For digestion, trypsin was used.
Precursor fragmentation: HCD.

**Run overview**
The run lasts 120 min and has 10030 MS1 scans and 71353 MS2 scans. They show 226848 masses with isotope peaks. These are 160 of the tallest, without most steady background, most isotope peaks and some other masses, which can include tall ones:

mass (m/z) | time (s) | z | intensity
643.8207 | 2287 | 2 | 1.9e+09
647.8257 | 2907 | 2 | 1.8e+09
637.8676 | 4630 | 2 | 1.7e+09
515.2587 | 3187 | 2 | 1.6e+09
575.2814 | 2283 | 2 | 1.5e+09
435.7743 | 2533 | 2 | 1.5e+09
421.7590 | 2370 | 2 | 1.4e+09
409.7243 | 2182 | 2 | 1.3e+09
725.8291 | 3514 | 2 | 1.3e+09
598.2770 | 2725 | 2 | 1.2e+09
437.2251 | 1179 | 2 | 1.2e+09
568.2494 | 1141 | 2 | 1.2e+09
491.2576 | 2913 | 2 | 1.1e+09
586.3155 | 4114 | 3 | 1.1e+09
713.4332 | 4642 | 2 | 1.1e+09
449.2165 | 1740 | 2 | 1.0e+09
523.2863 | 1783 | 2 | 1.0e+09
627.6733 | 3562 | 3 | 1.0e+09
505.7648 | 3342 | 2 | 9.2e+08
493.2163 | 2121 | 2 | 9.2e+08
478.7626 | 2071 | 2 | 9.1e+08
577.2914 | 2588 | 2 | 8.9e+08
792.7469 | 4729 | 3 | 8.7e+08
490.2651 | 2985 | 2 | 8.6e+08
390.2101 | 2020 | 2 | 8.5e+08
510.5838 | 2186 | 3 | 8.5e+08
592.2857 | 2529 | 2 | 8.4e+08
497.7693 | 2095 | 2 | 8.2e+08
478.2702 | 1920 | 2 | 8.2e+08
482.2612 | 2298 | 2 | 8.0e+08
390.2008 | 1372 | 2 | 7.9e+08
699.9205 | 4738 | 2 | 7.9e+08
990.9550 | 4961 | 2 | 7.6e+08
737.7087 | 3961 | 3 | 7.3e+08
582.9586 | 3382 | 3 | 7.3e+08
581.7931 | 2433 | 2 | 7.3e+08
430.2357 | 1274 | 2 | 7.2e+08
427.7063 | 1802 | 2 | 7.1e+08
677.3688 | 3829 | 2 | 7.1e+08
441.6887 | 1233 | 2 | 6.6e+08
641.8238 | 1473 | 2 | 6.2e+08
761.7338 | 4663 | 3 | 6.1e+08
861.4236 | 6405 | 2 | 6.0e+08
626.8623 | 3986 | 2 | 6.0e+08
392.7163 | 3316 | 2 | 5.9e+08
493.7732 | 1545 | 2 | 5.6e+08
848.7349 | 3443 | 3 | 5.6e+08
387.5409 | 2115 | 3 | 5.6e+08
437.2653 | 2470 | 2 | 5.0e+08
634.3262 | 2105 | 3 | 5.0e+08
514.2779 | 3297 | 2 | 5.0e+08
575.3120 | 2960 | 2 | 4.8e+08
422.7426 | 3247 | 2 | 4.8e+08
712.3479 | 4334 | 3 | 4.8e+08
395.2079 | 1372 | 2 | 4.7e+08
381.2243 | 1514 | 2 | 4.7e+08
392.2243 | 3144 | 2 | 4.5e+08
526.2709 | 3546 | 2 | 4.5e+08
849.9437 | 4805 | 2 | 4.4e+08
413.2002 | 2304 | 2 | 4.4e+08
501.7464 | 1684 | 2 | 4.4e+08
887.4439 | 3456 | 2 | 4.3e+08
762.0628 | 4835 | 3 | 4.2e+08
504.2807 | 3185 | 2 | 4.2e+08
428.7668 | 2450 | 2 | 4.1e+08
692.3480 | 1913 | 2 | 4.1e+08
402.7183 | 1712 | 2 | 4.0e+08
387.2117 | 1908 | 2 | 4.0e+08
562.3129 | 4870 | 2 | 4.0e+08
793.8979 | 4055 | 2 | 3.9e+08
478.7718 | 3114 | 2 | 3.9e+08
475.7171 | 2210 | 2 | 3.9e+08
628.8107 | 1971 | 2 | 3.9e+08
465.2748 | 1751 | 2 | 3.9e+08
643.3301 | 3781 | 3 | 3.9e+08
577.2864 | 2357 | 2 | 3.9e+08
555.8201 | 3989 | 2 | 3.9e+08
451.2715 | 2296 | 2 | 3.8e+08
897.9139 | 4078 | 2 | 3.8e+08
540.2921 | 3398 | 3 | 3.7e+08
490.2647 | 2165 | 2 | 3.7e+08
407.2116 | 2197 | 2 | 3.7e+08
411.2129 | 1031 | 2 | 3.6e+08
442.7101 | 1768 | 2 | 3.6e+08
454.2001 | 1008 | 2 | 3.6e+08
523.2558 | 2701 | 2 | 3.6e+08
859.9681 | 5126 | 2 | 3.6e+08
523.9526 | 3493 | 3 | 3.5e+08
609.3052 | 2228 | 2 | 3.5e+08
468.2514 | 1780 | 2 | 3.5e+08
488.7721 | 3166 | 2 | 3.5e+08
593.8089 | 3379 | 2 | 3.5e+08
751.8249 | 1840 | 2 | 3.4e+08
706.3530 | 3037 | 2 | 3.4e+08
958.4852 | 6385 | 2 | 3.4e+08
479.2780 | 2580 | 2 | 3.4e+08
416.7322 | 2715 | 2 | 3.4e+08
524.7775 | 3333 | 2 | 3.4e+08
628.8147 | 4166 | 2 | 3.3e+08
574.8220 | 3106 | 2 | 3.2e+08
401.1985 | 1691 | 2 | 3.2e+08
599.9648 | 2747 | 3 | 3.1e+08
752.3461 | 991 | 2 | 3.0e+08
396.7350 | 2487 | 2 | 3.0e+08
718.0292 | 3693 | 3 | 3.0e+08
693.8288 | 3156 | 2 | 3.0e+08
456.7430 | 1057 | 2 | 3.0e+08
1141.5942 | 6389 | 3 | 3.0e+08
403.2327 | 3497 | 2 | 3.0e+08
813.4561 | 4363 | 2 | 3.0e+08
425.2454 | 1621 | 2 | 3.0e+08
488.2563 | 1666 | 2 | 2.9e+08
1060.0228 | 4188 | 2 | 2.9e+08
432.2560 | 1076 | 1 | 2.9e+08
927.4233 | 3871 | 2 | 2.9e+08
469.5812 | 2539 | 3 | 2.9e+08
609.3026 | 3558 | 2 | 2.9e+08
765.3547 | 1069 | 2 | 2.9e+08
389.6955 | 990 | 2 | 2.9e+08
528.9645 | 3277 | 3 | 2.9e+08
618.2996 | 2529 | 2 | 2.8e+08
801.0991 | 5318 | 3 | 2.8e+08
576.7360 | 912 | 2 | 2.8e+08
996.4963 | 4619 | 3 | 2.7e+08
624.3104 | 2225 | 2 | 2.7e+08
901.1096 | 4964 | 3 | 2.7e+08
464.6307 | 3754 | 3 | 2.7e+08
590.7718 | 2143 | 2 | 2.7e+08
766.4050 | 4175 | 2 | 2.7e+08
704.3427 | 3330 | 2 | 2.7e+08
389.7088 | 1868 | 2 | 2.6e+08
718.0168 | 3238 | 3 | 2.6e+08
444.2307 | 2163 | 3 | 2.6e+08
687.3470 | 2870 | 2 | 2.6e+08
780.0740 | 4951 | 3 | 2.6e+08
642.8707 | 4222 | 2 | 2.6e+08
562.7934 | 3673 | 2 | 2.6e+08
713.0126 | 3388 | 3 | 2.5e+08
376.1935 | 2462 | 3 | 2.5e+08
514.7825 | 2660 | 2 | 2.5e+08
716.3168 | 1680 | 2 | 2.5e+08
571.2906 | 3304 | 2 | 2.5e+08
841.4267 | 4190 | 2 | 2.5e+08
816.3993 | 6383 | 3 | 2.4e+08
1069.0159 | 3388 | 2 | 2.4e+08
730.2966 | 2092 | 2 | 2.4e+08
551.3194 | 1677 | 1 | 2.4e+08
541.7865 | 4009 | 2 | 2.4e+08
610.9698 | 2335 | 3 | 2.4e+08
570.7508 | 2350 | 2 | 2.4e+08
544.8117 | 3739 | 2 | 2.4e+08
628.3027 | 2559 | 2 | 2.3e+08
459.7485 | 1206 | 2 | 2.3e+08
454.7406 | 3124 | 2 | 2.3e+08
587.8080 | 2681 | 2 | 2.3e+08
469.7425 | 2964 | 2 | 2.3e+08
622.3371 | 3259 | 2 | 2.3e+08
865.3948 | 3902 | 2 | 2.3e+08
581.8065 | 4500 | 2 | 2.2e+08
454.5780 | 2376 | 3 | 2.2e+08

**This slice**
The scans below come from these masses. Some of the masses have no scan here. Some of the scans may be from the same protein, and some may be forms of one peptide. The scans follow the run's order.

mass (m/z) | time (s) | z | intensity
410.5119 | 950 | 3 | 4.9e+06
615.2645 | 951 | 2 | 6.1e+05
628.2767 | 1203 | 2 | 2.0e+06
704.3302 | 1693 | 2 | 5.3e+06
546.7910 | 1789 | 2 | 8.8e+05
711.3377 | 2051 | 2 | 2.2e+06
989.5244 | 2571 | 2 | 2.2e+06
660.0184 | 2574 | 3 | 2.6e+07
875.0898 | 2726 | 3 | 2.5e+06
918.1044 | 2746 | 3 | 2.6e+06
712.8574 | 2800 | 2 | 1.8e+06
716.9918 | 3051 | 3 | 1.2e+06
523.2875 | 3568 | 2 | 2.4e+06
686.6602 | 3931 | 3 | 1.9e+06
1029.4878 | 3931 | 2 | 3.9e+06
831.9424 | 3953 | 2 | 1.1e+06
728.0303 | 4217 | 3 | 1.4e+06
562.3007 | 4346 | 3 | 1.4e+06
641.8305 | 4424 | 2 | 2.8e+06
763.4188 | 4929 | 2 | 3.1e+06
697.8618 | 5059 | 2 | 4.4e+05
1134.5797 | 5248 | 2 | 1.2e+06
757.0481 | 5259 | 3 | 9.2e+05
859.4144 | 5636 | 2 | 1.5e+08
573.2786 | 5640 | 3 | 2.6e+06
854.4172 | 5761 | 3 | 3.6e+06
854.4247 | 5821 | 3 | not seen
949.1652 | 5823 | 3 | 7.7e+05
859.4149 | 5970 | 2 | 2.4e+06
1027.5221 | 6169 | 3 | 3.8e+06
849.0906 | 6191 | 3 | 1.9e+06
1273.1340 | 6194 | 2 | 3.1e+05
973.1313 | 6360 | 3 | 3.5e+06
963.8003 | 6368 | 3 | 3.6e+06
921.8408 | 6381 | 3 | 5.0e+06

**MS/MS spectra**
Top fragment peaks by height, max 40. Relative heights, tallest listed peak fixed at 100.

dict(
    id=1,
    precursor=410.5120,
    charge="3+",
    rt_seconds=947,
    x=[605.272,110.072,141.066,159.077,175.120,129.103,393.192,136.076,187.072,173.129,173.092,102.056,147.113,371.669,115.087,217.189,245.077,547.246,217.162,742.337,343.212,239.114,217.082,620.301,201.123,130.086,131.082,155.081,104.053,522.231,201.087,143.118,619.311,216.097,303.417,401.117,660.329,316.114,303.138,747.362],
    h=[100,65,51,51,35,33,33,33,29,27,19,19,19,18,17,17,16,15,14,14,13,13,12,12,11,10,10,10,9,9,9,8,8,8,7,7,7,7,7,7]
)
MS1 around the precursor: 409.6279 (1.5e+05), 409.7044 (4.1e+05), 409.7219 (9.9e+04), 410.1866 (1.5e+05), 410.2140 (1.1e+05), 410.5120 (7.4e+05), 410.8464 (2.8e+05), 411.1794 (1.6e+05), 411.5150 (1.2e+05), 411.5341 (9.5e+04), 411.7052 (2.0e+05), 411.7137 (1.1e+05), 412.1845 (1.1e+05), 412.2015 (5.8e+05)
Peaks accounted for: 605.272 (y5), 110.072 (imm(H)), 159.077 (a2), 175.120 (y1), 393.192 (y3), 187.072 (b2), 173.092 (internal-AT), 102.056 (imm(E)), 371.669 (y6^2+), 245.077 (internal-DE), 742.337 (y6), 239.114 (internal-TH), 217.082 (internal-DE-28), 155.081 (internal-AT-18), 104.053 (imm(M)), 522.231 (y9^2+), 201.087 (internal-EA), 316.114 (b3), 303.138 (y5^2+)
Best hit: ADEATHPDSMR
Confidence: 99%

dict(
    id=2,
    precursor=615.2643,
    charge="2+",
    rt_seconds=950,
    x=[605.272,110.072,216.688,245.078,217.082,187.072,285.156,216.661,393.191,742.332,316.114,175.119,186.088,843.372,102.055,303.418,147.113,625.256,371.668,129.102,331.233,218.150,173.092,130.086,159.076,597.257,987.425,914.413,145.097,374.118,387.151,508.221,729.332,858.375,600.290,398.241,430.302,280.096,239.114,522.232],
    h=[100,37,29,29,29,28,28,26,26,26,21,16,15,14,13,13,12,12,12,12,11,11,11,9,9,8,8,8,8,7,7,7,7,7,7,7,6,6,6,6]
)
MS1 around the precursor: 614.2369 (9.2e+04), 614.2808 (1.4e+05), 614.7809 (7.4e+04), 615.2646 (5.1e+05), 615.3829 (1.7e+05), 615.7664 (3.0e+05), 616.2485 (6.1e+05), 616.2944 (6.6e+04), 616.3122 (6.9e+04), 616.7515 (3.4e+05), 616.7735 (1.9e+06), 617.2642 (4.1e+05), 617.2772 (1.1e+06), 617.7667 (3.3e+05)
The same neutral mass as scan 1, at another charge and at about the same time. Shared peaks include that scan's b2, b3, y1, y3, y5, y6, y6^2+ and y9^2+.
Peaks accounted for: 605.272 (y5), 110.072 (imm(H)), 245.078 (internal-DE), 217.082 (internal-DE-28), 187.072 (b2), 393.191 (y3), 742.332 (y6), 316.114 (b3), 175.119 (y1), 843.372 (y7), 102.055 (imm(E)), 625.256 (b6), 371.668 (y6^2+), 173.092 (internal-AT), 159.076 (a2), 914.413 (y8), 145.097 (internal-AT-28), 387.151 (b4), 508.221 (y4), 239.114 (internal-TH), 522.232 (y9^2+)
Best hit: ADEATHPDSMR
Confidence: 99%

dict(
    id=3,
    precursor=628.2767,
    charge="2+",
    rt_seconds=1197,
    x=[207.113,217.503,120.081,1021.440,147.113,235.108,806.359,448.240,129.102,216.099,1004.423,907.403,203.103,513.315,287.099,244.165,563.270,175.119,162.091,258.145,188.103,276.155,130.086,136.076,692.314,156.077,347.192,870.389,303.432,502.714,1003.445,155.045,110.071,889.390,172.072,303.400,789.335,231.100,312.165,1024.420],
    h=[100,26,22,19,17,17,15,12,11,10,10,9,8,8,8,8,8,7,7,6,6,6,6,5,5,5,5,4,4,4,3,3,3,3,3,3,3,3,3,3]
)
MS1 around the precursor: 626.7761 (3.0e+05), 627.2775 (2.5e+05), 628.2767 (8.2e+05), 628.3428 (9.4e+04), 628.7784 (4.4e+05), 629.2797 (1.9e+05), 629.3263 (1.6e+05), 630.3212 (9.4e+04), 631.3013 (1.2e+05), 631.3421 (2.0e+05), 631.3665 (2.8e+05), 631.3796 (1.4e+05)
Peaks accounted for: 207.113 (a2), 120.081 (imm(F)), 1021.440 (y9), 147.113 (y1), 235.108 (b2), 806.359 (y7), 448.240 (y4), 129.102 (y1-18), 216.099 (internal-NT), 1004.423 (y9-17), 907.403 (y8), 563.270 (y5), 258.145 (y2-18), 188.103 (internal-NT-28), 276.155 (y2), 130.086 (y1-17), 692.314 (y6), 347.192 (y3), 502.714 (y9-17^2+), 1003.445 (y9-18), 889.390 (y8-18), 789.335 (y7-17)
Best hit: SFNTNEDTAEK
Confidence: 99%

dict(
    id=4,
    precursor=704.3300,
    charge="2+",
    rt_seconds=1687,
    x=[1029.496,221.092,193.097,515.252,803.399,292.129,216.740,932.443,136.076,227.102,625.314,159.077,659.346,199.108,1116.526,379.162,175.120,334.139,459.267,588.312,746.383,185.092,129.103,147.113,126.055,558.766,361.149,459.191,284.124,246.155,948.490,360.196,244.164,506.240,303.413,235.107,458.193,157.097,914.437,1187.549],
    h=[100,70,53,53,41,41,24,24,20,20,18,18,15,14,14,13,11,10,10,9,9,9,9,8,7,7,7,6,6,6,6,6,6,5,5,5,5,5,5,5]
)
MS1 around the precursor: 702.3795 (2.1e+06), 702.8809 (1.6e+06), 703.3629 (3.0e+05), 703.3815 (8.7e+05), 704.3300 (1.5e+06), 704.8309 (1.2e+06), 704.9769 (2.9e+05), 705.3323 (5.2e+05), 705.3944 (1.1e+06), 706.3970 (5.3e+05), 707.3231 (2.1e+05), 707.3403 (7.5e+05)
Peaks accounted for: 1029.496 (y10), 221.092 (b2), 193.097 (a2), 515.252 (y10^2+), 803.399 (y8), 292.129 (b3), 932.443 (y9), 136.076 (imm(Y)), 227.102 (internal-PE), 159.077 (internal-AS), 659.346 (y6), 199.108 (internal-PE-28), 1116.526 (y11), 379.162 (b4), 175.120 (y1), 459.267 (y4), 588.312 (y5), 746.383 (y7), 185.092 (internal-SP), 558.766 (y11^2+), 361.149 (b4-18), 284.124 (internal-PEG), 246.155 (y2), 360.196 (y3), 506.240 (y10-18^2+), 235.107 (internal-YA), 157.097 (internal-SP-28), 914.437 (y9-18)
Best hit: GYASPEGSAEVNAR
Confidence: 99%

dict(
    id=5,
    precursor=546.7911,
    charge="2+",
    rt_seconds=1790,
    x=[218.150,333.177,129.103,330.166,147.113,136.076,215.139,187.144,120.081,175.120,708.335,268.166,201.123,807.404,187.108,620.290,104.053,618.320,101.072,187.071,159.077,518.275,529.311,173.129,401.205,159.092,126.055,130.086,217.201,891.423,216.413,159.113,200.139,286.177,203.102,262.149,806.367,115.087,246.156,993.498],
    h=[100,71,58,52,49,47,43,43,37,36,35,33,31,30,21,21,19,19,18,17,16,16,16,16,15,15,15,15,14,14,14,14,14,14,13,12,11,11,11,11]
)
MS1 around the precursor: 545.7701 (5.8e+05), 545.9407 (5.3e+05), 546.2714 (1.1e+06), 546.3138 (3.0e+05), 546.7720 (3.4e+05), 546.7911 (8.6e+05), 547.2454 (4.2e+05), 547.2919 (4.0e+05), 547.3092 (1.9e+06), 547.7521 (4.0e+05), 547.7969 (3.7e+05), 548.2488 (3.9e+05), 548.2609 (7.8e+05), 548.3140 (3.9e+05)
Peaks accounted for: 129.103 (y1-18), 147.113 (y1), 708.335 (y7), 268.166 (b3-18), 807.404 (y8), 187.108 (b2), 104.053 (imm(M)), 101.072 (imm(Q)), 130.086 (y1-17), 159.113 (a2), 286.177 (b3), 993.498 (y10)
Best hit: VSVVGAQSSMK
Confidence: 99%

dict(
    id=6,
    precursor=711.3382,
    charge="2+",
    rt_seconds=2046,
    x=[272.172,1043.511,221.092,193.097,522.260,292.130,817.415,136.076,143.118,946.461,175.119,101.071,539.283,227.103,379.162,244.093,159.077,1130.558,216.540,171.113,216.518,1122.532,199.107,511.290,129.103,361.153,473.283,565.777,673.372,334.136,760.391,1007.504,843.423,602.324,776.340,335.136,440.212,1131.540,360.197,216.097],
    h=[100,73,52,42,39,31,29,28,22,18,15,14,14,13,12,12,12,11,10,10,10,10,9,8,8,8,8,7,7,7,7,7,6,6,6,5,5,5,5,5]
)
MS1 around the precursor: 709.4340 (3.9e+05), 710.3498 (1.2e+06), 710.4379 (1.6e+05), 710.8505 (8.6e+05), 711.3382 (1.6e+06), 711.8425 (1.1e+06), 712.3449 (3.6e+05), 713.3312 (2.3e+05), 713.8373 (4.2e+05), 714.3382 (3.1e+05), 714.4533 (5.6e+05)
Against scan 4, this peptide measures about 14.02 Da heavier. Shared peaks include scan 4's b2, b3, b4, y1 and y3. Shifted by that mass: scan 4's y5 to 602.324, y7 to 760.391, y8 to 817.415, y9 to 946.461, y10 to 1043.511.
Peaks accounted for: 1043.511 (y10), 221.092 (b2), 193.097 (a2), 522.260 (y10^2+), 292.130 (b3), 817.415 (y8), 136.076 (imm(Y)), 946.461 (y9), 175.119 (y1), 227.103 (internal-PE), 379.162 (b4), 159.077 (internal-AS), 199.107 (internal-PE-28), 361.153 (b4-18), 565.777 (y11^2+), 760.391 (y7), 602.324 (y5), 360.197 (y3), 216.097 (internal-GSA)
Best hit: GYASPEGSAE(me)VNAR
Confidence: 60%

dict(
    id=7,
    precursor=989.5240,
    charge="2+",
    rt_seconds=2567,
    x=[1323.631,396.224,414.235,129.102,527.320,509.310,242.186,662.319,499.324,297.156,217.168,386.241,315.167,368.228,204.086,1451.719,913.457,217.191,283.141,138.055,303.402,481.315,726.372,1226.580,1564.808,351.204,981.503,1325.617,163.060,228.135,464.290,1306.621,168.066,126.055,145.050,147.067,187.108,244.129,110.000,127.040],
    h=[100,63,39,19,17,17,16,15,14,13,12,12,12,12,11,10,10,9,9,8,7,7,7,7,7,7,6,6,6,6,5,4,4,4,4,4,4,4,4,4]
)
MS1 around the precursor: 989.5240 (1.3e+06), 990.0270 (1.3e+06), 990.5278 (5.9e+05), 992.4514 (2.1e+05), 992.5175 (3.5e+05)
Peaks accounted for: 1323.631 (y11), 396.224 (b5-18), 414.235 (b5), 527.320 (b6), 509.310 (b6-18), 242.186 (internal-IK), 662.319 (y11^2+), 499.324 (a6), 297.156 (b4-18), 386.241 (a5), 315.167 (b4), 1451.719 (y12), 913.457 (y7), 726.372 (y12^2+), 1226.580 (y10), 1564.808 (y13), 228.135 (b3), 187.108 (internal-SV), 244.129 (y2)
Best hit: GGLSVIKPPTDEQQQRPQ
Confidence: 90%

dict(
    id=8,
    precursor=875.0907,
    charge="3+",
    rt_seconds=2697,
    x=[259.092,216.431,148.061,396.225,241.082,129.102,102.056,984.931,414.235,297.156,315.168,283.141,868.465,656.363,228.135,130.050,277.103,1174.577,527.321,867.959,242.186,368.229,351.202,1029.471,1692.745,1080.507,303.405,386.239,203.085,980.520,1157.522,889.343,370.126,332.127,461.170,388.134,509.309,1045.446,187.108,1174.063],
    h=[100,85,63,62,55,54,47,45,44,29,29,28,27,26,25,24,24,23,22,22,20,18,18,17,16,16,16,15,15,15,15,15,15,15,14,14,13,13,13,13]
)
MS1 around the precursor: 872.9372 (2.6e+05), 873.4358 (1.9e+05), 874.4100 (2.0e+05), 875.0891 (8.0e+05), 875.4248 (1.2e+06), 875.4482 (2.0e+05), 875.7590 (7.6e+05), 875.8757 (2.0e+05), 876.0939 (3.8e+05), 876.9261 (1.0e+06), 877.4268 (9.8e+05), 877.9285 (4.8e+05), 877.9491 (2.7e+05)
Against scan 7, this peptide measures about 645.22 Da heavier. Shared peaks include that scan's b3, b4, b5 and b6. Moved by the same mass, divided by the ion's charge: that scan's y2 to 889.343 (y7 here), y11^2+ to 984.931 (y16^2+ here).
Peaks accounted for: 259.092 (y2-18), 148.061 (y1), 396.225 (b5-18), 102.056 (imm(E)), 984.931 (y16^2+), 414.235 (b5), 297.156 (b4-18), 315.168 (b4), 868.465 (b16^2+ isotope), 228.135 (b3), 130.050 (y1-18), 277.103 (y2), 527.321 (b6), 867.959 (b16^2+), 242.186 (internal-IK), 368.229 (b8-17^2+), 386.239 (a5), 980.520 (b18^2+), 889.343 (y7), 388.134 (y3-18), 509.309 (b6-18), 1045.446 (y8), 187.108 (internal-SV)
Best hit: GGLSVIKPPTDEQQQRPQEEEEE
Confidence: 90%

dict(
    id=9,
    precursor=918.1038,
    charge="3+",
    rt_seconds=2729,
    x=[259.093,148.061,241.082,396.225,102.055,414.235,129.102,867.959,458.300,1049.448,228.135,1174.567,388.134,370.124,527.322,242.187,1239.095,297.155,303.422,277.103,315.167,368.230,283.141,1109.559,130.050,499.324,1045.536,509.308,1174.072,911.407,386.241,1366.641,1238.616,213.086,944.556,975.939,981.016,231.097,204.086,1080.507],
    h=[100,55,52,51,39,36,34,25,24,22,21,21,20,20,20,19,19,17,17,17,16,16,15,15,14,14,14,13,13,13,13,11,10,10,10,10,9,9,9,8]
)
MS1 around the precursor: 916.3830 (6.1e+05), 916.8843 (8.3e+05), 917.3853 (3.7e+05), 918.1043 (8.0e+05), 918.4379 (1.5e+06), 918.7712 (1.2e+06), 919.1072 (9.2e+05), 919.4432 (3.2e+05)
Compared with scan 8, this peptide measures about 129.04 Da heavier. Recurring here: that scan's b3, b4, b5, b6, b16^2+, y1 and y2. Shifted by that mass, divided by the ion's charge: scan 8's y16^2+ to 1049.448 (y17^2+ here).
Peaks accounted for: 259.093 (y2-18), 148.061 (y1), 396.225 (b5-18), 102.055 (imm(E)), 414.235 (b5), 867.959 (b16^2+), 1049.448 (y17^2+), 228.135 (b3), 1174.567 (b21^2+ isotope), 388.134 (y3-18), 527.322 (b6), 242.187 (internal-IK), 297.155 (b4-18), 277.103 (y2), 315.167 (b4), 1109.559 (b20^2+), 130.050 (y1-18), 499.324 (a6), 509.308 (b6-18), 1174.072 (b21^2+), 386.241 (a5)
Best hit: GGLSVIKPPTDEQQQRPQEEEEEE
Confidence: 90%

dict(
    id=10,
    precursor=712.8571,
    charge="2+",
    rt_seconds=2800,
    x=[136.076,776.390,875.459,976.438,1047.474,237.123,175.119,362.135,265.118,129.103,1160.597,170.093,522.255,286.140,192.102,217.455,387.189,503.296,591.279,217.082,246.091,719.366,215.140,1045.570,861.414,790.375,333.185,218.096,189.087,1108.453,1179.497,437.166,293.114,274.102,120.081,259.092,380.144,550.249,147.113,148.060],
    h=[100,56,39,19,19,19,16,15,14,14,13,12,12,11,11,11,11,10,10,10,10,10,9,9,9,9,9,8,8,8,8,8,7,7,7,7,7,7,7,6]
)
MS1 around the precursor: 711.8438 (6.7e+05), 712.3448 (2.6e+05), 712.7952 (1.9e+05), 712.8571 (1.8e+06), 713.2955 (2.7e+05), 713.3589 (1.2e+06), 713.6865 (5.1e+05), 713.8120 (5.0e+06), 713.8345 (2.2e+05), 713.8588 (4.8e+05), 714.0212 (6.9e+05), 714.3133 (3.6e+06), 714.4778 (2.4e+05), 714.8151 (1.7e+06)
Peaks accounted for: 136.076 (imm(Y)), 776.390 (y8), 875.459 (y9), 237.123 (a2), 175.119 (y1), 362.135 (b3-18), 265.118 (b2), 1160.597 (y12), 522.255 (a5), 286.140 (internal-DGL), 387.189 (internal-TDGL), 503.296 (y5), 217.082 (internal-TD), 719.366 (y7), 1045.570 (y11), 333.185 (y3), 189.087 (internal-TD-28), 437.166 (b4), 274.102 (internal-TDG), 380.144 (b3), 550.249 (b5)
Best hit: YTDGLVGTDAVTGR
Confidence: 99%

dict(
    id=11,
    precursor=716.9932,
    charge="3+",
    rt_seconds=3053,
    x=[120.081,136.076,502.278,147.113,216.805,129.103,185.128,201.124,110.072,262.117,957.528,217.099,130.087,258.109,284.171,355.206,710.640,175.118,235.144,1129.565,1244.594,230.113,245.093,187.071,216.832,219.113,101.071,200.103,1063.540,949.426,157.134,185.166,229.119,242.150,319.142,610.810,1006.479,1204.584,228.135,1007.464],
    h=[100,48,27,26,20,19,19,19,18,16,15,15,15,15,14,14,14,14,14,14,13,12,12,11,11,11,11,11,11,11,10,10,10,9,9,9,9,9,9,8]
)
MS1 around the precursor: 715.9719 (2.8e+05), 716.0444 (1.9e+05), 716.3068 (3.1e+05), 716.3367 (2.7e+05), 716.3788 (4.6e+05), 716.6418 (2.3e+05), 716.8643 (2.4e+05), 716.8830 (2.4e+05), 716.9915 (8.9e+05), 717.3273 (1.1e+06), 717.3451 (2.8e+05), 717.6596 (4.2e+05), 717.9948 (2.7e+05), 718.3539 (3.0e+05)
Peaks accounted for: 120.081 (imm(F)), 502.278 (y4), 147.113 (y1), 129.103 (y1-18), 201.124 (internal-DL-28), 110.072 (imm(H)), 262.117 (b2), 957.528 (y9), 130.087 (y1-17), 258.109 (internal-GEA), 284.171 (y2), 355.206 (y3), 1129.565 (y11), 1244.594 (y12), 245.093 (b2-17), 187.071 (internal-GE), 219.113 (internal-FA), 101.071 (imm(Q)), 200.103 (internal-AQ), 229.119 (internal-DL), 319.142 (b3)
Best hit: FNGSGGGEAQDGDGGDLIFAHK
Confidence: 90%

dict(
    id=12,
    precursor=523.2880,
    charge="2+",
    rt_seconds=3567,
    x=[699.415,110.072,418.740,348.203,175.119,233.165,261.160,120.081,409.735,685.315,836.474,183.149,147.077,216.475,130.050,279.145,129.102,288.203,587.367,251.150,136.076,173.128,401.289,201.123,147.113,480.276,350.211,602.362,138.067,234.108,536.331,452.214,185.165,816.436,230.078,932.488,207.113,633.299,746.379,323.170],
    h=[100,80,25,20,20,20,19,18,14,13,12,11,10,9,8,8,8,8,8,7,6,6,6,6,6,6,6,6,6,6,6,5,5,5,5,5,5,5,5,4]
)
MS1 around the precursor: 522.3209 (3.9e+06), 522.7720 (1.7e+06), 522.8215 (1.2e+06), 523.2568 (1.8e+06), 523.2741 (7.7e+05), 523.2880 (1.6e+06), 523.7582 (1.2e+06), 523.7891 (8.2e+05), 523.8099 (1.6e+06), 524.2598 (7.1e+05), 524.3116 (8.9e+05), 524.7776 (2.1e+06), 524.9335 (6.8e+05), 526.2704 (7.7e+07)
Peaks accounted for: 129.102 (y1-18), 173.128 (a2), 201.123 (b2), 147.113 (y1), 932.488 (y8), 633.299 (y5), 746.379 (y6)
Best hit: LSVLNGEWK
Confidence: 85%

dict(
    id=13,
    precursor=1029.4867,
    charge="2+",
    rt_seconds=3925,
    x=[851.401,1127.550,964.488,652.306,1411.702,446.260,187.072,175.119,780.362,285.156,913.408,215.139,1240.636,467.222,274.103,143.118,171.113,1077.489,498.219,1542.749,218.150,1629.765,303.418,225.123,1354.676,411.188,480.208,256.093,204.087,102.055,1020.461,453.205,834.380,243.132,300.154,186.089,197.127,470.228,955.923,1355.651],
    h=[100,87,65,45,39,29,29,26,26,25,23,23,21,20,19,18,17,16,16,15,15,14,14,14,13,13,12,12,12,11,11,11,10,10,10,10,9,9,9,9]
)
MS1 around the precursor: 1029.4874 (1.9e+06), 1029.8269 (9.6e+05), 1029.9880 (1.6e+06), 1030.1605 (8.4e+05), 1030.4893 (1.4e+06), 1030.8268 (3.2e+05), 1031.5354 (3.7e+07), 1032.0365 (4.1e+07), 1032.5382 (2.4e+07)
Peaks accounted for: 851.401 (y7), 1127.550 (y9), 964.488 (y8), 652.306 (y5), 1411.702 (y12), 187.072 (internal-GE), 175.119 (y1), 780.362 (y6), 285.156 (internal-GNL), 913.408 (b9-18), 215.139 (a2), 1240.636 (y10), 467.222 (y3), 274.103 (internal-GES), 143.118 (internal-LG-28), 171.113 (internal-LG), 498.219 (b5-18), 1542.749 (y13), 1629.765 (y14), 225.123 (b2-18), 1354.676 (y11), 411.188 (b4-18), 256.093 (internal-GES-18), 102.055 (a1), 1020.461 (parent-18^2+), 834.380 (y7-17), 243.132 (b2), 300.154 (b3), 186.089 (internal-QG)
Best hit: ELGESMGNLYIAQGQYER
Confidence: 99%

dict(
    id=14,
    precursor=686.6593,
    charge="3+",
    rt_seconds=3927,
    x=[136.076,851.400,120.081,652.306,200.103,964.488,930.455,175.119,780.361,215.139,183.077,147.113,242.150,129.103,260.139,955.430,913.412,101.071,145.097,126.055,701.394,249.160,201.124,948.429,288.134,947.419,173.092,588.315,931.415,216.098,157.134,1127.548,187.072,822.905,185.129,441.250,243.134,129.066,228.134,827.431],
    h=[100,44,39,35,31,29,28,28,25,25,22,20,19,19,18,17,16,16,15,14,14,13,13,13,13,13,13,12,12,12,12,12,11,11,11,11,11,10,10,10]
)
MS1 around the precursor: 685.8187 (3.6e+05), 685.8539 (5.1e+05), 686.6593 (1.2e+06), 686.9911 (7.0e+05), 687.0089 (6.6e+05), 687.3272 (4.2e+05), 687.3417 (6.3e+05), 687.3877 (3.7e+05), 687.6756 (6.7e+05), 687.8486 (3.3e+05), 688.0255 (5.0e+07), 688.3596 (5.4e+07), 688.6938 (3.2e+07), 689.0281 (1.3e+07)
The same neutral mass as scan 13, at another charge and at about the same time. Shared peaks include scan 13's b2, y1, y5, y6, y7, y8 and y9.
Peaks accounted for: 136.076 (imm(Y)), 851.400 (y7), 652.306 (y5), 200.103 (internal-AQ), 964.488 (y8), 175.119 (y1), 780.361 (y6), 215.139 (a2), 913.412 (b9-18), 101.071 (imm(Q)), 931.415 (b9), 157.134 (internal-IA-28), 1127.548 (y9), 187.072 (internal-GE), 185.129 (internal-IA), 243.134 (b2), 228.134 (internal-NL)
Best hit: ELGESMGNLYIAQGQYER
Confidence: 90%

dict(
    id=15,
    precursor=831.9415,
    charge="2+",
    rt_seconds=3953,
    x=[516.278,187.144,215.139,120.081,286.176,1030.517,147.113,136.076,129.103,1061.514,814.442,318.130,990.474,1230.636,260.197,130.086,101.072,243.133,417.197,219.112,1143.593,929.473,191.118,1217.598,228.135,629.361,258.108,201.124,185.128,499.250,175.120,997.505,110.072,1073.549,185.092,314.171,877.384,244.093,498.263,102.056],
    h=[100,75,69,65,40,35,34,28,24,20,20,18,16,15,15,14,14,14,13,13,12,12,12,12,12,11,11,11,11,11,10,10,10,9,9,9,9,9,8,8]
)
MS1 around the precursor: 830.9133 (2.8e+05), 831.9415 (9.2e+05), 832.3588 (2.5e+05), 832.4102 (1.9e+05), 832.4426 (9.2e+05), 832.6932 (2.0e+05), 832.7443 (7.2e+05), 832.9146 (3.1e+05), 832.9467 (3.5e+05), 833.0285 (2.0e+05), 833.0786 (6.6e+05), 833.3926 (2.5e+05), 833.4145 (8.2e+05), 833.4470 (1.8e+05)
Peaks accounted for: 516.278 (y5), 187.144 (a2), 215.139 (b2), 120.081 (imm(F)), 286.176 (b3), 1030.517 (y10), 147.113 (y1), 129.103 (y1-18), 814.442 (y8), 1230.636 (y12), 130.086 (y1-17), 101.072 (imm(Q)), 417.197 (internal-SITD), 219.112 (internal-AF), 1143.593 (y11), 929.473 (y9), 191.118 (internal-AF-28), 629.361 (y6), 201.124 (y2-17), 185.128 (internal-IA), 499.250 (y5-17), 185.092 (internal-PS), 498.263 (y5-18)
Best hit: TIAFSITDGQLPSNAK
Confidence: 99%

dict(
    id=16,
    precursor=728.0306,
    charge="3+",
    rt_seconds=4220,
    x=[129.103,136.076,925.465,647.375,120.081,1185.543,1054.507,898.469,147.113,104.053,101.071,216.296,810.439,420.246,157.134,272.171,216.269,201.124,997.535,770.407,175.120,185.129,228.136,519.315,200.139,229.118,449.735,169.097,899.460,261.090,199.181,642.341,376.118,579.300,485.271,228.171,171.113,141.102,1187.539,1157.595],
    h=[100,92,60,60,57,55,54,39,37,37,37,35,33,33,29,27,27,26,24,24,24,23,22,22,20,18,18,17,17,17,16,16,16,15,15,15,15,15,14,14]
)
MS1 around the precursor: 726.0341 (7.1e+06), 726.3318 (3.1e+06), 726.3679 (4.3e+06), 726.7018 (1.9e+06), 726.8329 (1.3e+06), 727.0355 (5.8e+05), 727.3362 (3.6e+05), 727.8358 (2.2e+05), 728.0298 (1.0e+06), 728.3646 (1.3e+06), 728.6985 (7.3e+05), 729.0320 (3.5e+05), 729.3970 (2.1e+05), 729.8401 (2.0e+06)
Peaks accounted for: 129.103 (y1-18), 136.076 (imm(Y)), 925.465 (y9), 647.375 (y7), 1185.543 (y11), 1054.507 (y10), 898.469 (b8), 147.113 (y1), 104.053 (imm(M)), 101.071 (imm(Q)), 810.439 (y8), 420.246 (y4), 201.124 (internal-DL-28), 997.535 (b9), 770.407 (b7), 228.136 (internal-QV), 519.315 (y5), 200.139 (internal-QV-28), 229.118 (internal-DL), 449.735 (b8^2+), 261.090 (internal-ME), 642.341 (b6), 376.118 (internal-MED), 228.171 (b2), 171.113 (internal-AV)
Best hit: VKEGDLQQVMEDYGAVSSVK
Confidence: 99%

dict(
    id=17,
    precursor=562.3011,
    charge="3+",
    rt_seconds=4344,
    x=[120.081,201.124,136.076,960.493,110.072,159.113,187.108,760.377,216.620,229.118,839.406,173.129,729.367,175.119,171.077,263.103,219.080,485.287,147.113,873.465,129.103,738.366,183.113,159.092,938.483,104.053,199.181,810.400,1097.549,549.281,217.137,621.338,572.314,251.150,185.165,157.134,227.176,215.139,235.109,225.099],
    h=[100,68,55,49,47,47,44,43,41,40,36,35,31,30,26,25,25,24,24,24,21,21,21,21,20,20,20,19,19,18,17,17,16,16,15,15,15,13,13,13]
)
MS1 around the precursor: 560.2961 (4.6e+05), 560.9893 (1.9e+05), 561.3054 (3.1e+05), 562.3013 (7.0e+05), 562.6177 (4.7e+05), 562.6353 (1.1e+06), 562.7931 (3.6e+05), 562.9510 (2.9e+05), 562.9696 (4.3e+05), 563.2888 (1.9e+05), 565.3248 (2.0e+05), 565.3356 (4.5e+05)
Peaks accounted for: 120.081 (imm(F)), 201.124 (a2), 960.493 (y9), 110.072 (imm(H)), 760.377 (y7), 229.118 (b2), 175.119 (y1), 263.103 (internal-DF), 219.080 (internal-MS), 485.287 (y4), 873.465 (y8), 104.053 (imm(M)), 1097.549 (y10), 549.281 (y10^2+), 572.314 (y5), 251.150 (internal-LH), 235.109 (internal-DF-28), 225.099 (internal-HS)
Best hit: IDFVLHSIGMSPNVR
Confidence: 99%

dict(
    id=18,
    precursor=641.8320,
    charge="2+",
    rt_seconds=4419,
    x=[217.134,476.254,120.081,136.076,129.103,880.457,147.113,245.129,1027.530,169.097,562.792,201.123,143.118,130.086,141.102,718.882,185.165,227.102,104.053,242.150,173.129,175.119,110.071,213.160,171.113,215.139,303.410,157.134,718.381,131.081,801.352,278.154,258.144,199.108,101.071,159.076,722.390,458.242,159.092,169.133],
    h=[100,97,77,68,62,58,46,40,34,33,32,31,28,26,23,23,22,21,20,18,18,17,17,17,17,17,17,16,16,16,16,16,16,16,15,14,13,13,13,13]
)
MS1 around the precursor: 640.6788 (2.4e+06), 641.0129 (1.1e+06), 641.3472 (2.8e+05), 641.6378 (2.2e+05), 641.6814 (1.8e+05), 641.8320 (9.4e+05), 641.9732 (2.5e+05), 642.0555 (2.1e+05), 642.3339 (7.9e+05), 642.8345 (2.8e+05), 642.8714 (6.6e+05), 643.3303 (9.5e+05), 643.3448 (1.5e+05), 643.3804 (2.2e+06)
Peaks accounted for: 476.254 (y4), 120.081 (imm(F)), 129.103 (y1-18), 880.457 (y8), 147.113 (y1), 1027.530 (y9), 562.792 (y10^2+), 130.086 (y1-17), 104.053 (imm(M)), 131.081 (a2), 278.154 (y2), 159.076 (b2), 722.390 (y6), 458.242 (y4-18)
Best hit: GTPFGTFVPTMK
Confidence: 99%

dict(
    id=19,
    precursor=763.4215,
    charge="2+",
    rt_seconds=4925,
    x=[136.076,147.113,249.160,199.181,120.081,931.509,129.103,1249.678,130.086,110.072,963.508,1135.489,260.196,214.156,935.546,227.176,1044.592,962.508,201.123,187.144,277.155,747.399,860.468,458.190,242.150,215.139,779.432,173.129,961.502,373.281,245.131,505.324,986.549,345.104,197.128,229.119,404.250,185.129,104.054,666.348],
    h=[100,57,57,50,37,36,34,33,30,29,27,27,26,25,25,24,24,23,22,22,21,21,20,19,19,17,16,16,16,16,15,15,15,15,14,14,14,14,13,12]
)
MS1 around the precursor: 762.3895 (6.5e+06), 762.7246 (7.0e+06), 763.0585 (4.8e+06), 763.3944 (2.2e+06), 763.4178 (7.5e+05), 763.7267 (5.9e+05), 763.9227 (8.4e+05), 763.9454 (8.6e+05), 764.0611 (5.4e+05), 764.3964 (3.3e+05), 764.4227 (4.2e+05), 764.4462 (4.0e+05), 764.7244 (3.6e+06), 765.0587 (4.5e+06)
Peaks accounted for: 136.076 (imm(Y)), 147.113 (y1), 249.160 (a2), 931.509 (b10), 129.103 (y1-18), 1249.678 (y13), 130.086 (y1-17), 260.196 (y2), 277.155 (b2), 747.399 (b8), 242.150 (internal-LAG), 779.432 (y7), 666.348 (y6)
Best hit: IYSGGLGVLAGDYLK
Confidence: 90%

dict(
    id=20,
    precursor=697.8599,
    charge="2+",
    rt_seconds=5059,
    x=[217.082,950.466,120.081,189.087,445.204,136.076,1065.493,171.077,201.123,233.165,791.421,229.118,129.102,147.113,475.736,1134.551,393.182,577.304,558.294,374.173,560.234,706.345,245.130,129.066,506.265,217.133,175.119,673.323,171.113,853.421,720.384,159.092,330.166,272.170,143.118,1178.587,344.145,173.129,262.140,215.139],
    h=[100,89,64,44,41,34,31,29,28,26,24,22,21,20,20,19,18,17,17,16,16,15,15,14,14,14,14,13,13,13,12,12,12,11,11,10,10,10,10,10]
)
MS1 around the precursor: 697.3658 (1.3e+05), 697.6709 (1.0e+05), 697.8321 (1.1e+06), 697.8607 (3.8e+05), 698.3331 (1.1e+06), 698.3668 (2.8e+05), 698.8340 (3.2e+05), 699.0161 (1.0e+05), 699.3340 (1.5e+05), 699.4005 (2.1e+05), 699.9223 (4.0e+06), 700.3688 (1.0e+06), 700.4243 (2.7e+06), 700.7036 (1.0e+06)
Peaks accounted for: 120.081 (imm(F)), 136.076 (imm(Y)), 233.165 (a2), 791.421 (y6), 1134.551 (y9), 175.119 (y1), 720.384 (y5), 159.092 (imm(W)), 272.170 (y2), 344.145 (internal-N(deam)EV)
Best hit: LFN(deam)EVAYVWPR
Confidence: 70%

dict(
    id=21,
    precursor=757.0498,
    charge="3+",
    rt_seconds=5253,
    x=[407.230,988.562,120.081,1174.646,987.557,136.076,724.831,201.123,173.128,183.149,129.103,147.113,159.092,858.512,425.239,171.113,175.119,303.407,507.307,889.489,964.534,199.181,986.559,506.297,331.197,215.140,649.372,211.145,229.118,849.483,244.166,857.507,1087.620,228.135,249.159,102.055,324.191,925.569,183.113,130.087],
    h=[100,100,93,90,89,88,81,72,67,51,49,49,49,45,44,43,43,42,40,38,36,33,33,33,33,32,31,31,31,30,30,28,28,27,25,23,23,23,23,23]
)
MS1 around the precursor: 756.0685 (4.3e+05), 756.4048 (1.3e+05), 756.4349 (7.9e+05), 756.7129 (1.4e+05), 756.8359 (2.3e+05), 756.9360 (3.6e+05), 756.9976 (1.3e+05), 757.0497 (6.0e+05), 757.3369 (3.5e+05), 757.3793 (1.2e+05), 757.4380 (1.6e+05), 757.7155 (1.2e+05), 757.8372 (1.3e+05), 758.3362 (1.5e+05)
Peaks accounted for: 1174.646 (y10), 136.076 (imm(Y)), 175.119 (y1), 649.372 (y5), 849.483 (y7), 102.055 (a1)
Best hit: EYC(cam)TDVNVIPIDSIYTPIR picked at isotope +1
Confidence: 60%

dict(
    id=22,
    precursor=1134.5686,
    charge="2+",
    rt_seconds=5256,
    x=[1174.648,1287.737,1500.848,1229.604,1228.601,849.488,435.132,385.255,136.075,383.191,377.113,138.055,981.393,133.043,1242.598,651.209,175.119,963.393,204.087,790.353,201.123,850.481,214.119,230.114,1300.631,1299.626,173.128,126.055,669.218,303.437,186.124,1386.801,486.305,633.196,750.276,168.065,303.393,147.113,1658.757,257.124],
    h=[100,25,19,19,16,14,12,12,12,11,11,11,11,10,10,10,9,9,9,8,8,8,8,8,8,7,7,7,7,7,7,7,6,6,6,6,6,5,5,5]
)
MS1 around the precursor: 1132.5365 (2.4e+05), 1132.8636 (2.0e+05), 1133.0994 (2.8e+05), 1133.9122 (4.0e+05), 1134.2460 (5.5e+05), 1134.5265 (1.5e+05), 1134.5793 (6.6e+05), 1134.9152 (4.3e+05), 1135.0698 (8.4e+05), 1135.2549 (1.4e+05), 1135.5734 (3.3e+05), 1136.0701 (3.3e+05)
Peaks accounted for: 1174.648 (y10), 1287.737 (y11), 1500.848 (y13), 849.488 (y7), 435.132 (b3-18), 385.255 (y3), 136.075 (imm(Y)), 377.113 (internal-C(cam)TD), 981.393 (b8), 133.043 (imm(C(cam))), 651.209 (b5-18), 175.119 (y1), 963.393 (b8-18), 201.123 (internal-SI), 214.119 (internal-VN), 173.128 (internal-SI-28), 669.218 (b5), 186.124 (internal-VN-28), 1386.801 (y12), 486.305 (y4), 750.276 (b6-18)
Best hit: EYC(cam)TDVNVIPIDSIYTPIR
Confidence: 99%

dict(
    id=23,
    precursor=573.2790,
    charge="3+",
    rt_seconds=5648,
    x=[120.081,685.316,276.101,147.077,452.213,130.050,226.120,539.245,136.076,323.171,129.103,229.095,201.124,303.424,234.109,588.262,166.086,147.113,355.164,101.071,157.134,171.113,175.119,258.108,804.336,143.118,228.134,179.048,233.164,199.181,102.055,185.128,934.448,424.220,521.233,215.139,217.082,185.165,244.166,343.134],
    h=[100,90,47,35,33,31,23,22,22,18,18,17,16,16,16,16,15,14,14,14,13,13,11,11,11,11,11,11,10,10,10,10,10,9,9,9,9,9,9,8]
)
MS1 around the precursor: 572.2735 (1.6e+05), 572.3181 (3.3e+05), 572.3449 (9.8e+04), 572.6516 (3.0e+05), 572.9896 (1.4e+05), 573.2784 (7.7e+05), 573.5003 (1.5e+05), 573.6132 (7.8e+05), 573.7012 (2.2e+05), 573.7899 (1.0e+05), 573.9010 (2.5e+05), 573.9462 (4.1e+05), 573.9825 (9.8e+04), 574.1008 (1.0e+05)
Peaks accounted for: 120.081 (imm(F)), 685.316 (y6), 147.077 (y1), 452.213 (internal-PPQE), 130.050 (y1-17), 226.120 (internal-PQ), 539.245 (internal-PPQES), 323.171 (internal-PPQ), 229.095 (b2), 234.109 (y2), 588.262 (y5), 355.164 (internal-PQE), 101.071 (imm(Q)), 258.108 (internal-QE), 804.336 (b7-17), 102.055 (imm(E)), 934.448 (b8), 217.082 (y2-17), 343.134 (b3)
Best hit: NNNPFSFLVPPQESQ
Confidence: 99%

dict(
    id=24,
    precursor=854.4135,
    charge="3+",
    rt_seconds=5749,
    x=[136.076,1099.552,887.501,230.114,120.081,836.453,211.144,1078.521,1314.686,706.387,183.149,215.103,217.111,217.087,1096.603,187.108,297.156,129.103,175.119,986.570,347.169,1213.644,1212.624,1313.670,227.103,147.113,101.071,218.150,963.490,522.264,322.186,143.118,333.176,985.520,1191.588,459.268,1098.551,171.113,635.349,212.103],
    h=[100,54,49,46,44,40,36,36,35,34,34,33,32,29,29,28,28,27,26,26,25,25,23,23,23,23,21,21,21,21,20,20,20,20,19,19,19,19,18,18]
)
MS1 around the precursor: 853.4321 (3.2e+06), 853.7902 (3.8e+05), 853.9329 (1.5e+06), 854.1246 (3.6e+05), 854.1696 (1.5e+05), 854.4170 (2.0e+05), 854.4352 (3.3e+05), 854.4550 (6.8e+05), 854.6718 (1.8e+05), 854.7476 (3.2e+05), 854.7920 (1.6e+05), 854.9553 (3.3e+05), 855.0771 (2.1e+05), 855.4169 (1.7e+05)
Peaks accounted for: 120.081 (imm(F)), 1078.521 (y9), 706.387 (y6), 217.111 (y3-18^2+), 175.119 (y1), 101.071 (imm(Q)), 963.490 (y8), 522.264 (y4), 322.186 (y2), 1191.588 (y10), 635.349 (y5)
Best hit: IEM(ox)LENDDLAPLIDQEALAEFR
Confidence: 85%

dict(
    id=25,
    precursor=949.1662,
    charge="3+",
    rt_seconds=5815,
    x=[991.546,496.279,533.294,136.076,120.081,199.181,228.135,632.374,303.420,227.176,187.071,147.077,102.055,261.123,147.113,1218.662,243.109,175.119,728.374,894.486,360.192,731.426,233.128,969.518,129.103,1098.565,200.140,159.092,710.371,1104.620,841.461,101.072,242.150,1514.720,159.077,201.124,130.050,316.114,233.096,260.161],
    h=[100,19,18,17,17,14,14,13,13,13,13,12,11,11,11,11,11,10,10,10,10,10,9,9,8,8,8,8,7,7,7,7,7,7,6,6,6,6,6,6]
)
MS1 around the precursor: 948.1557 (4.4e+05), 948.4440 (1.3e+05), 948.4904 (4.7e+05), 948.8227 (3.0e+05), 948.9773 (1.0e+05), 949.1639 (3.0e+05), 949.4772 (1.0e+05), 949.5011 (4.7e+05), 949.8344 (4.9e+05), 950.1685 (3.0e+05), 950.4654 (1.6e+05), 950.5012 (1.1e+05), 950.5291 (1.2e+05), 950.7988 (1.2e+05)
Peaks accounted for: 991.546 (y9), 496.279 (y9^2+), 533.294 (y5), 136.076 (imm(Y)), 199.181 (a2), 228.135 (internal-LN), 227.176 (b2), 187.071 (internal-GE), 102.055 (imm(E)), 261.123 (internal-PY), 147.113 (y1), 1218.662 (y11), 728.374 (b7), 894.486 (y8), 360.192 (internal-PYV), 731.426 (y7), 233.128 (internal-PY-28), 969.518 (b9), 129.103 (y1-18), 1098.565 (b10), 200.140 (internal-LN-28), 710.371 (b7-18), 1104.620 (y10), 841.461 (b8), 101.072 (imm(Q)), 242.150 (internal-LQ), 1514.720 (b14), 159.077 (internal-GT), 201.124 (internal-TV), 316.114 (internal-GEE)
Best hit: ILGTVDELQETGEELNIPYVVGETVK
Confidence: 99%

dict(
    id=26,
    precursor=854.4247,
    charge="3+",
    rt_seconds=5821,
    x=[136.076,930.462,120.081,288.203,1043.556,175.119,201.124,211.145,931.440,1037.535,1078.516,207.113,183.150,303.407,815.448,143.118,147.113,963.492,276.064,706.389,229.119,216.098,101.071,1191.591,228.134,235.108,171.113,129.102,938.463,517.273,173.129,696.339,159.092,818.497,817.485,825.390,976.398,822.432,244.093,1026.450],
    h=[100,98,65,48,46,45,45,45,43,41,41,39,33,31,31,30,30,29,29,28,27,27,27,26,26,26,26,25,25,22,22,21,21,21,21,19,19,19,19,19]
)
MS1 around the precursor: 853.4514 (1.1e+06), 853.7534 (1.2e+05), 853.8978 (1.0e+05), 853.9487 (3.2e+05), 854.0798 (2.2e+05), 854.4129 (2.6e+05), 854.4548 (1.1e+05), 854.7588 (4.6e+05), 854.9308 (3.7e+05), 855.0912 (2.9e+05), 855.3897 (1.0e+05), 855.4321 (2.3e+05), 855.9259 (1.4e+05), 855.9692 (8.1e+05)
The same precursor as scan 24. Shared peaks include scan 24's y1, y6, y8, y9 and y10.
Peaks accounted for: 120.081 (imm(F)), 175.119 (y1), 1078.516 (y9), 963.492 (y8), 706.389 (y6), 101.071 (imm(Q)), 1191.591 (y10), 976.398 (b8)
Best hit: IEM(ox)LENDDLAPLIDQEALAEFR
Confidence: 90%

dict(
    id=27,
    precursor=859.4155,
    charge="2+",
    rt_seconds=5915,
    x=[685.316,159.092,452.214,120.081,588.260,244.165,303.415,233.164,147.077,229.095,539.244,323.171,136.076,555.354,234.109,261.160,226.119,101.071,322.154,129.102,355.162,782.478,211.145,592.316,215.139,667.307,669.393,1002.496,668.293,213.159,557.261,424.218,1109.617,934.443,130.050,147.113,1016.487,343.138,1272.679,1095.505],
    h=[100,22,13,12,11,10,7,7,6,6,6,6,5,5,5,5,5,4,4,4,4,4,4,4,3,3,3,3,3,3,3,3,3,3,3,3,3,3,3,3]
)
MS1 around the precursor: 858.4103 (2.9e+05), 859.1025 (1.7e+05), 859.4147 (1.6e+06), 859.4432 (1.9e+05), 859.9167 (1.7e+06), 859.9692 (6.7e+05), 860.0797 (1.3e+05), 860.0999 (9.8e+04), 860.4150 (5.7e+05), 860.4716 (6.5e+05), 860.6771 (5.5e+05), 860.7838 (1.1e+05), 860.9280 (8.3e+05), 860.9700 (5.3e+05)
The same neutral mass as scan 23, in a different charge state, but 4 min later. Recurring here: that scan's b2, b3, b8, y1, y2, y5 and y6.
Peaks accounted for: 685.316 (y6), 452.214 (internal-PPQE), 120.081 (imm(F)), 588.260 (y5), 233.164 (internal-FL-28), 147.077 (y1), 229.095 (b2), 539.244 (internal-PPQES), 323.171 (internal-PPQ), 234.109 (y2), 261.160 (internal-FL), 226.119 (internal-PQ), 101.071 (imm(Q)), 355.162 (internal-PQE), 592.316 (internal-PFSFL), 667.307 (y6-18), 668.293 (y6-17), 213.159 (internal-LV), 934.443 (b8), 130.050 (y1-17), 1016.487 (b9-17), 343.138 (b3)
Best hit: NNNPFSFLVPPQESQ
Confidence: 99%

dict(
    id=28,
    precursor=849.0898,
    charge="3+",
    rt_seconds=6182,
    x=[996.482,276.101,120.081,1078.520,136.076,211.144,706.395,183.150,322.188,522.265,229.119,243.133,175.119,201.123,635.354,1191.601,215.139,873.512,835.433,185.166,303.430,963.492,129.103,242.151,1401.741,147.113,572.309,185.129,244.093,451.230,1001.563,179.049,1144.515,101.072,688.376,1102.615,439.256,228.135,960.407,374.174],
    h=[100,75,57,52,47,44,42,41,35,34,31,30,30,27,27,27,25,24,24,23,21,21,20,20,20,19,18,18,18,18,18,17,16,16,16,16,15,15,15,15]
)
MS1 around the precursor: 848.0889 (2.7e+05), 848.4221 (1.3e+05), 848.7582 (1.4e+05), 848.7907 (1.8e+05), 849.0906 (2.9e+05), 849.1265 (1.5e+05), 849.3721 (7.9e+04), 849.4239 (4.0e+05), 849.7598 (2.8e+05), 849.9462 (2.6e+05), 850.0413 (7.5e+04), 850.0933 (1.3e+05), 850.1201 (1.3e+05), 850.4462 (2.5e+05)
Against scan 24, this peptide measures about 15.97 Da lighter. Recurring here: scan 24's y1, y2, y4, y5, y6, y8, y9 and y10.
Peaks accounted for: 120.081 (imm(F)), 1078.520 (y9), 211.144 (internal-PL), 706.395 (y6), 183.150 (internal-PL-28), 322.188 (y2), 522.265 (y4), 229.119 (internal-DL), 243.133 (b2), 175.119 (y1), 201.123 (internal-DL-28), 635.354 (y5), 1191.601 (y10), 215.139 (a2), 835.433 (y7), 963.492 (y8), 1401.741 (y12), 185.129 (internal-LA), 244.093 (internal-EN), 451.230 (y3), 1144.515 (b10), 101.072 (imm(Q)), 688.376 (y6-18), 439.256 (internal-PLID), 960.407 (b8), 374.174 (b3)
Best hit: IEMLENDDLAPLIDQEALAEFR
Confidence: 99%

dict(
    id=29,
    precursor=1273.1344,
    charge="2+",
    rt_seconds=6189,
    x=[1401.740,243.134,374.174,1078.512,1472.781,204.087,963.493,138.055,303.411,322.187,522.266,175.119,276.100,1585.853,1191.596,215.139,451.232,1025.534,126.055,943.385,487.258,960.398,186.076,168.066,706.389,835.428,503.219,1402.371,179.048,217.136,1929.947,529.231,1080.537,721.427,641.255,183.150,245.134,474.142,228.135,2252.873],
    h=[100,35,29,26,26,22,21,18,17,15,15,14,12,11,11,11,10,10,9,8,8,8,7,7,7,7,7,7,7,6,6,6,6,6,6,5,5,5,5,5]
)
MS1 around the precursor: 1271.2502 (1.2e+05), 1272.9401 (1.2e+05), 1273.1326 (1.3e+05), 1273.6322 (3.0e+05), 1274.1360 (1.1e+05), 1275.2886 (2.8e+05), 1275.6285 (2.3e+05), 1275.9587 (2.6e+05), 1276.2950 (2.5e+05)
Same neutral mass as scan 28, in a different charge state and at about the same time. Recurring here: that scan's y3, y4, y6, y7, y8, y9, y10 and y12.
Peaks accounted for: 1401.740 (y12), 243.134 (b2), 374.174 (b3), 1078.512 (y9), 1472.781 (y13), 963.493 (y8), 322.187 (y2), 522.266 (y4), 175.119 (y1), 1585.853 (y14), 1191.596 (y10), 215.139 (a2), 451.232 (y3), 943.385 (b8-17), 487.258 (b4), 960.398 (b8), 706.389 (y6), 835.428 (y7), 503.219 (internal-EMLE), 217.136 (internal-ML-28), 1929.947 (y17), 245.134 (internal-ML)
Best hit: IEMLENDDLAPLIDQEALAEFR
Confidence: 99%

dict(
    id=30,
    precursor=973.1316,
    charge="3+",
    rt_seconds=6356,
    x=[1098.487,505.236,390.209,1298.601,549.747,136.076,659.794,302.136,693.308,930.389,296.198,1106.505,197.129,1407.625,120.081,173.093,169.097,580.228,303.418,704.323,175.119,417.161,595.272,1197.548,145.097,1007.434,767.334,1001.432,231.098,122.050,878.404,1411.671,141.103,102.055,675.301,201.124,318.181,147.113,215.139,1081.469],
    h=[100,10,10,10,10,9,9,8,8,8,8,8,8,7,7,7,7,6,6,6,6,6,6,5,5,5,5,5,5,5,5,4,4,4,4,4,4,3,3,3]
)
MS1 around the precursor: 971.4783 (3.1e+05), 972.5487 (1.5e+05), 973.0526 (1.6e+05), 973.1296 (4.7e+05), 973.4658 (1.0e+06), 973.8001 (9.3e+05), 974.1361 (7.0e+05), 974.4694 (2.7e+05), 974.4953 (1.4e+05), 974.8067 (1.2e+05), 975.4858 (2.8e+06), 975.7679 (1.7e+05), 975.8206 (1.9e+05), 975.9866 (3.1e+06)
Peaks accounted for: 1098.487 (y9), 505.236 (y4), 390.209 (y3), 1298.601 (y11), 549.747 (y9^2+), 136.076 (imm(Y)), 302.136 (b3), 693.308 (b6), 930.389 (y7), 1106.505 (b10), 197.129 (internal-VP), 1407.625 (b13), 120.081 (imm(F)), 173.093 (b2), 169.097 (internal-PA), 580.228 (b5), 175.119 (y1), 417.161 (b4), 1197.548 (y10), 145.097 (a2), 1007.434 (b9), 767.334 (y6), 1001.432 (y8), 231.098 (internal-TE), 1411.671 (y12), 141.103 (internal-PA-28), 102.055 (imm(E)), 675.301 (b6-18), 201.124 (internal-VT), 215.139 (internal-IT), 1081.469 (y9-17)
Best hit: TAEDYLGQEVTEAVITVPAYFS(fo)DSQR
Confidence: 85%

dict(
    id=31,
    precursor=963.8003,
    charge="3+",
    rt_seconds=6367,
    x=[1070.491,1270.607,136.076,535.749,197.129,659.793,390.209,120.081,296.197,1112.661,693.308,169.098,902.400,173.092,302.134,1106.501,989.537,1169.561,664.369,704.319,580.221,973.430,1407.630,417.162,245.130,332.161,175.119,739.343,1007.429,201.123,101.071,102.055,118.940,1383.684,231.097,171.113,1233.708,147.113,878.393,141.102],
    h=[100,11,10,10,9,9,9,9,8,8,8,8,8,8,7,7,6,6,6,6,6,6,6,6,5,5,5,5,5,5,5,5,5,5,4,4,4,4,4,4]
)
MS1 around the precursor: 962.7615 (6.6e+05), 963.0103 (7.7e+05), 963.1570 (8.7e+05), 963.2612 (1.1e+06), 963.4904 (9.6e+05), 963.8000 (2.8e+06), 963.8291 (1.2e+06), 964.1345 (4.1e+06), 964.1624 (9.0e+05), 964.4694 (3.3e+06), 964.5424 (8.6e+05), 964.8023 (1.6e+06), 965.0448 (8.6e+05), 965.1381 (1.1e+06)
Against scan 30, the neutral mass is about 27.99 Da lighter. The peaks in common include that scan's b4, b5, b6, b9, b10, b13, y1 and y3. Moved by the same mass, divided by the ion's charge: scan 30's y6 to 739.343, y7 to 902.400, y8 to 973.430, y9 to 1070.491, y9^2+ to 535.749.
Peaks accounted for: 1070.491 (y9), 1270.607 (y11), 136.076 (imm(Y)), 535.749 (y9^2+), 197.129 (internal-VP), 390.209 (y3), 120.081 (imm(F)), 693.308 (b6), 169.098 (internal-PA), 902.400 (y7), 173.092 (b2), 302.134 (b3), 1106.501 (b10), 1169.561 (y10), 580.221 (b5), 973.430 (y8), 1407.630 (b13), 417.162 (b4), 332.161 (internal-PAY), 175.119 (y1), 739.343 (y6), 1007.429 (b9), 201.123 (internal-VT), 101.071 (imm(Q)), 102.055 (imm(E)), 1383.684 (y12), 231.097 (internal-TE), 171.113 (internal-LG), 878.393 (b8), 141.102 (internal-PA-28)
Best hit: TAEDYLGQEVTEAVITVPAYFSDSQR
Confidence: 99%

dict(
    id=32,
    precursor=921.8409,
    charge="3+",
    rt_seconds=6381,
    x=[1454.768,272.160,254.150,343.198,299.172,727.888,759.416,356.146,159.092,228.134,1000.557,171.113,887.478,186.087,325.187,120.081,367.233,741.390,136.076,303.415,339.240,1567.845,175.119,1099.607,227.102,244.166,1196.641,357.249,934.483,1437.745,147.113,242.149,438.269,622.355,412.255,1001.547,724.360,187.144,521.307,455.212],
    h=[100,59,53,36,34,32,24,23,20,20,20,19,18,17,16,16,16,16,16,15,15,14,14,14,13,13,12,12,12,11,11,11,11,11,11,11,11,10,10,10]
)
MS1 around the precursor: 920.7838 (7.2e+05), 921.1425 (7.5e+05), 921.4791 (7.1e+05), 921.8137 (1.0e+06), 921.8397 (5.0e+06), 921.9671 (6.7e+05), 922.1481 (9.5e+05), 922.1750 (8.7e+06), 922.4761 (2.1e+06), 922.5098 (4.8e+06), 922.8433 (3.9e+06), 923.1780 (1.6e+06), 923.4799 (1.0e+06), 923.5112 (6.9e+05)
Peaks accounted for: 1454.768 (y12), 272.160 (b3), 254.150 (b3-18), 343.198 (internal-GTLA), 299.172 (internal-LNA), 727.888 (y12^2+), 759.416 (y6), 356.146 (internal-PEE), 228.134 (internal-LN), 1000.557 (y8), 171.113 (b2), 887.478 (y7), 186.087 (internal-AN), 120.081 (imm(F)), 367.233 (b4-18), 1567.845 (y13), 227.102 (internal-PE), 244.166 (a3), 1437.745 (y12-17), 147.113 (y1), 242.149 (internal-IQ), 438.269 (b5-18), 622.355 (y5), 412.255 (internal-LLNA), 521.307 (y4), 455.212 (internal-PEEV)
Best hit: IGTLAGANSLLNALPEEVIQHTFNLK
Confidence: 90%

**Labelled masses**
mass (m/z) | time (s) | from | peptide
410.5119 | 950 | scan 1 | ADEATHPDSMR
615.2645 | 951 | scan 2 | ADEATHPDSMR
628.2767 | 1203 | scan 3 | SFNTNEDTAEK
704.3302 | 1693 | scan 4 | GYASPEGSAEVNAR
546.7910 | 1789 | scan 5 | VSVVGAQSSMK
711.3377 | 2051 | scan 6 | GYASPEGSAE(me)VNAR (uncertain)
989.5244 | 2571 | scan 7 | GGLSVIKPPTDEQQQRPQ
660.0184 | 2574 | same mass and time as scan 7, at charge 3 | GGLSVIKPPTDEQQQRPQ
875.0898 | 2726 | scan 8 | GGLSVIKPPTDEQQQRPQEEEEE
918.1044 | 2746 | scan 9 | GGLSVIKPPTDEQQQRPQEEEEEE
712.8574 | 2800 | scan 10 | YTDGLVGTDAVTGR
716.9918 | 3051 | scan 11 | FNGSGGGEAQDGDGGDLIFAHK
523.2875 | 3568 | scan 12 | LSVLNGEWK
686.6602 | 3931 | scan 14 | ELGESMGNLYIAQGQYER
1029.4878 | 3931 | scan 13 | ELGESMGNLYIAQGQYER
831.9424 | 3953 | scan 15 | TIAFSITDGQLPSNAK
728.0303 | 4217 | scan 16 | VKEGDLQQVMEDYGAVSSVK
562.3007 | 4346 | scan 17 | IDFVLHSIGMSPNVR
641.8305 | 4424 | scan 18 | GTPFGTFVPTMK
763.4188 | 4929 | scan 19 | IYSGGLGVLAGDYLK
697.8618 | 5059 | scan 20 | LFN(deam)EVAYVWPR (uncertain)
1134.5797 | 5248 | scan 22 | EYC(cam)TDVNVIPIDSIYTPIR
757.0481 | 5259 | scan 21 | EYC(cam)TDVNVIPIDSIYTPIR picked at isotope +1 (uncertain)
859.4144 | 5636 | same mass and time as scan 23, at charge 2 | NNNPFSFLVPPQESQ
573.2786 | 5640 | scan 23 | NNNPFSFLVPPQESQ
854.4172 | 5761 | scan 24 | IEM(ox)LENDDLAPLIDQEALAEFR
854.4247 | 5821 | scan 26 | IEM(ox)LENDDLAPLIDQEALAEFR
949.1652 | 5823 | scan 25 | ILGTVDELQETGEELNIPYVVGETVK
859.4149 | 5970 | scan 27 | NNNPFSFLVPPQESQ
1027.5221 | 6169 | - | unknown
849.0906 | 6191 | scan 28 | IEMLENDDLAPLIDQEALAEFR
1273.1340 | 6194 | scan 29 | IEMLENDDLAPLIDQEALAEFR
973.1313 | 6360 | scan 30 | TAEDYLGQEVTEAVITVPAYFS(fo)DSQR
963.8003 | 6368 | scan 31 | TAEDYLGQEVTEAVITVPAYFSDSQR
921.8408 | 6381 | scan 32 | IGTLAGANSLLNALPEEVIQHTFNLK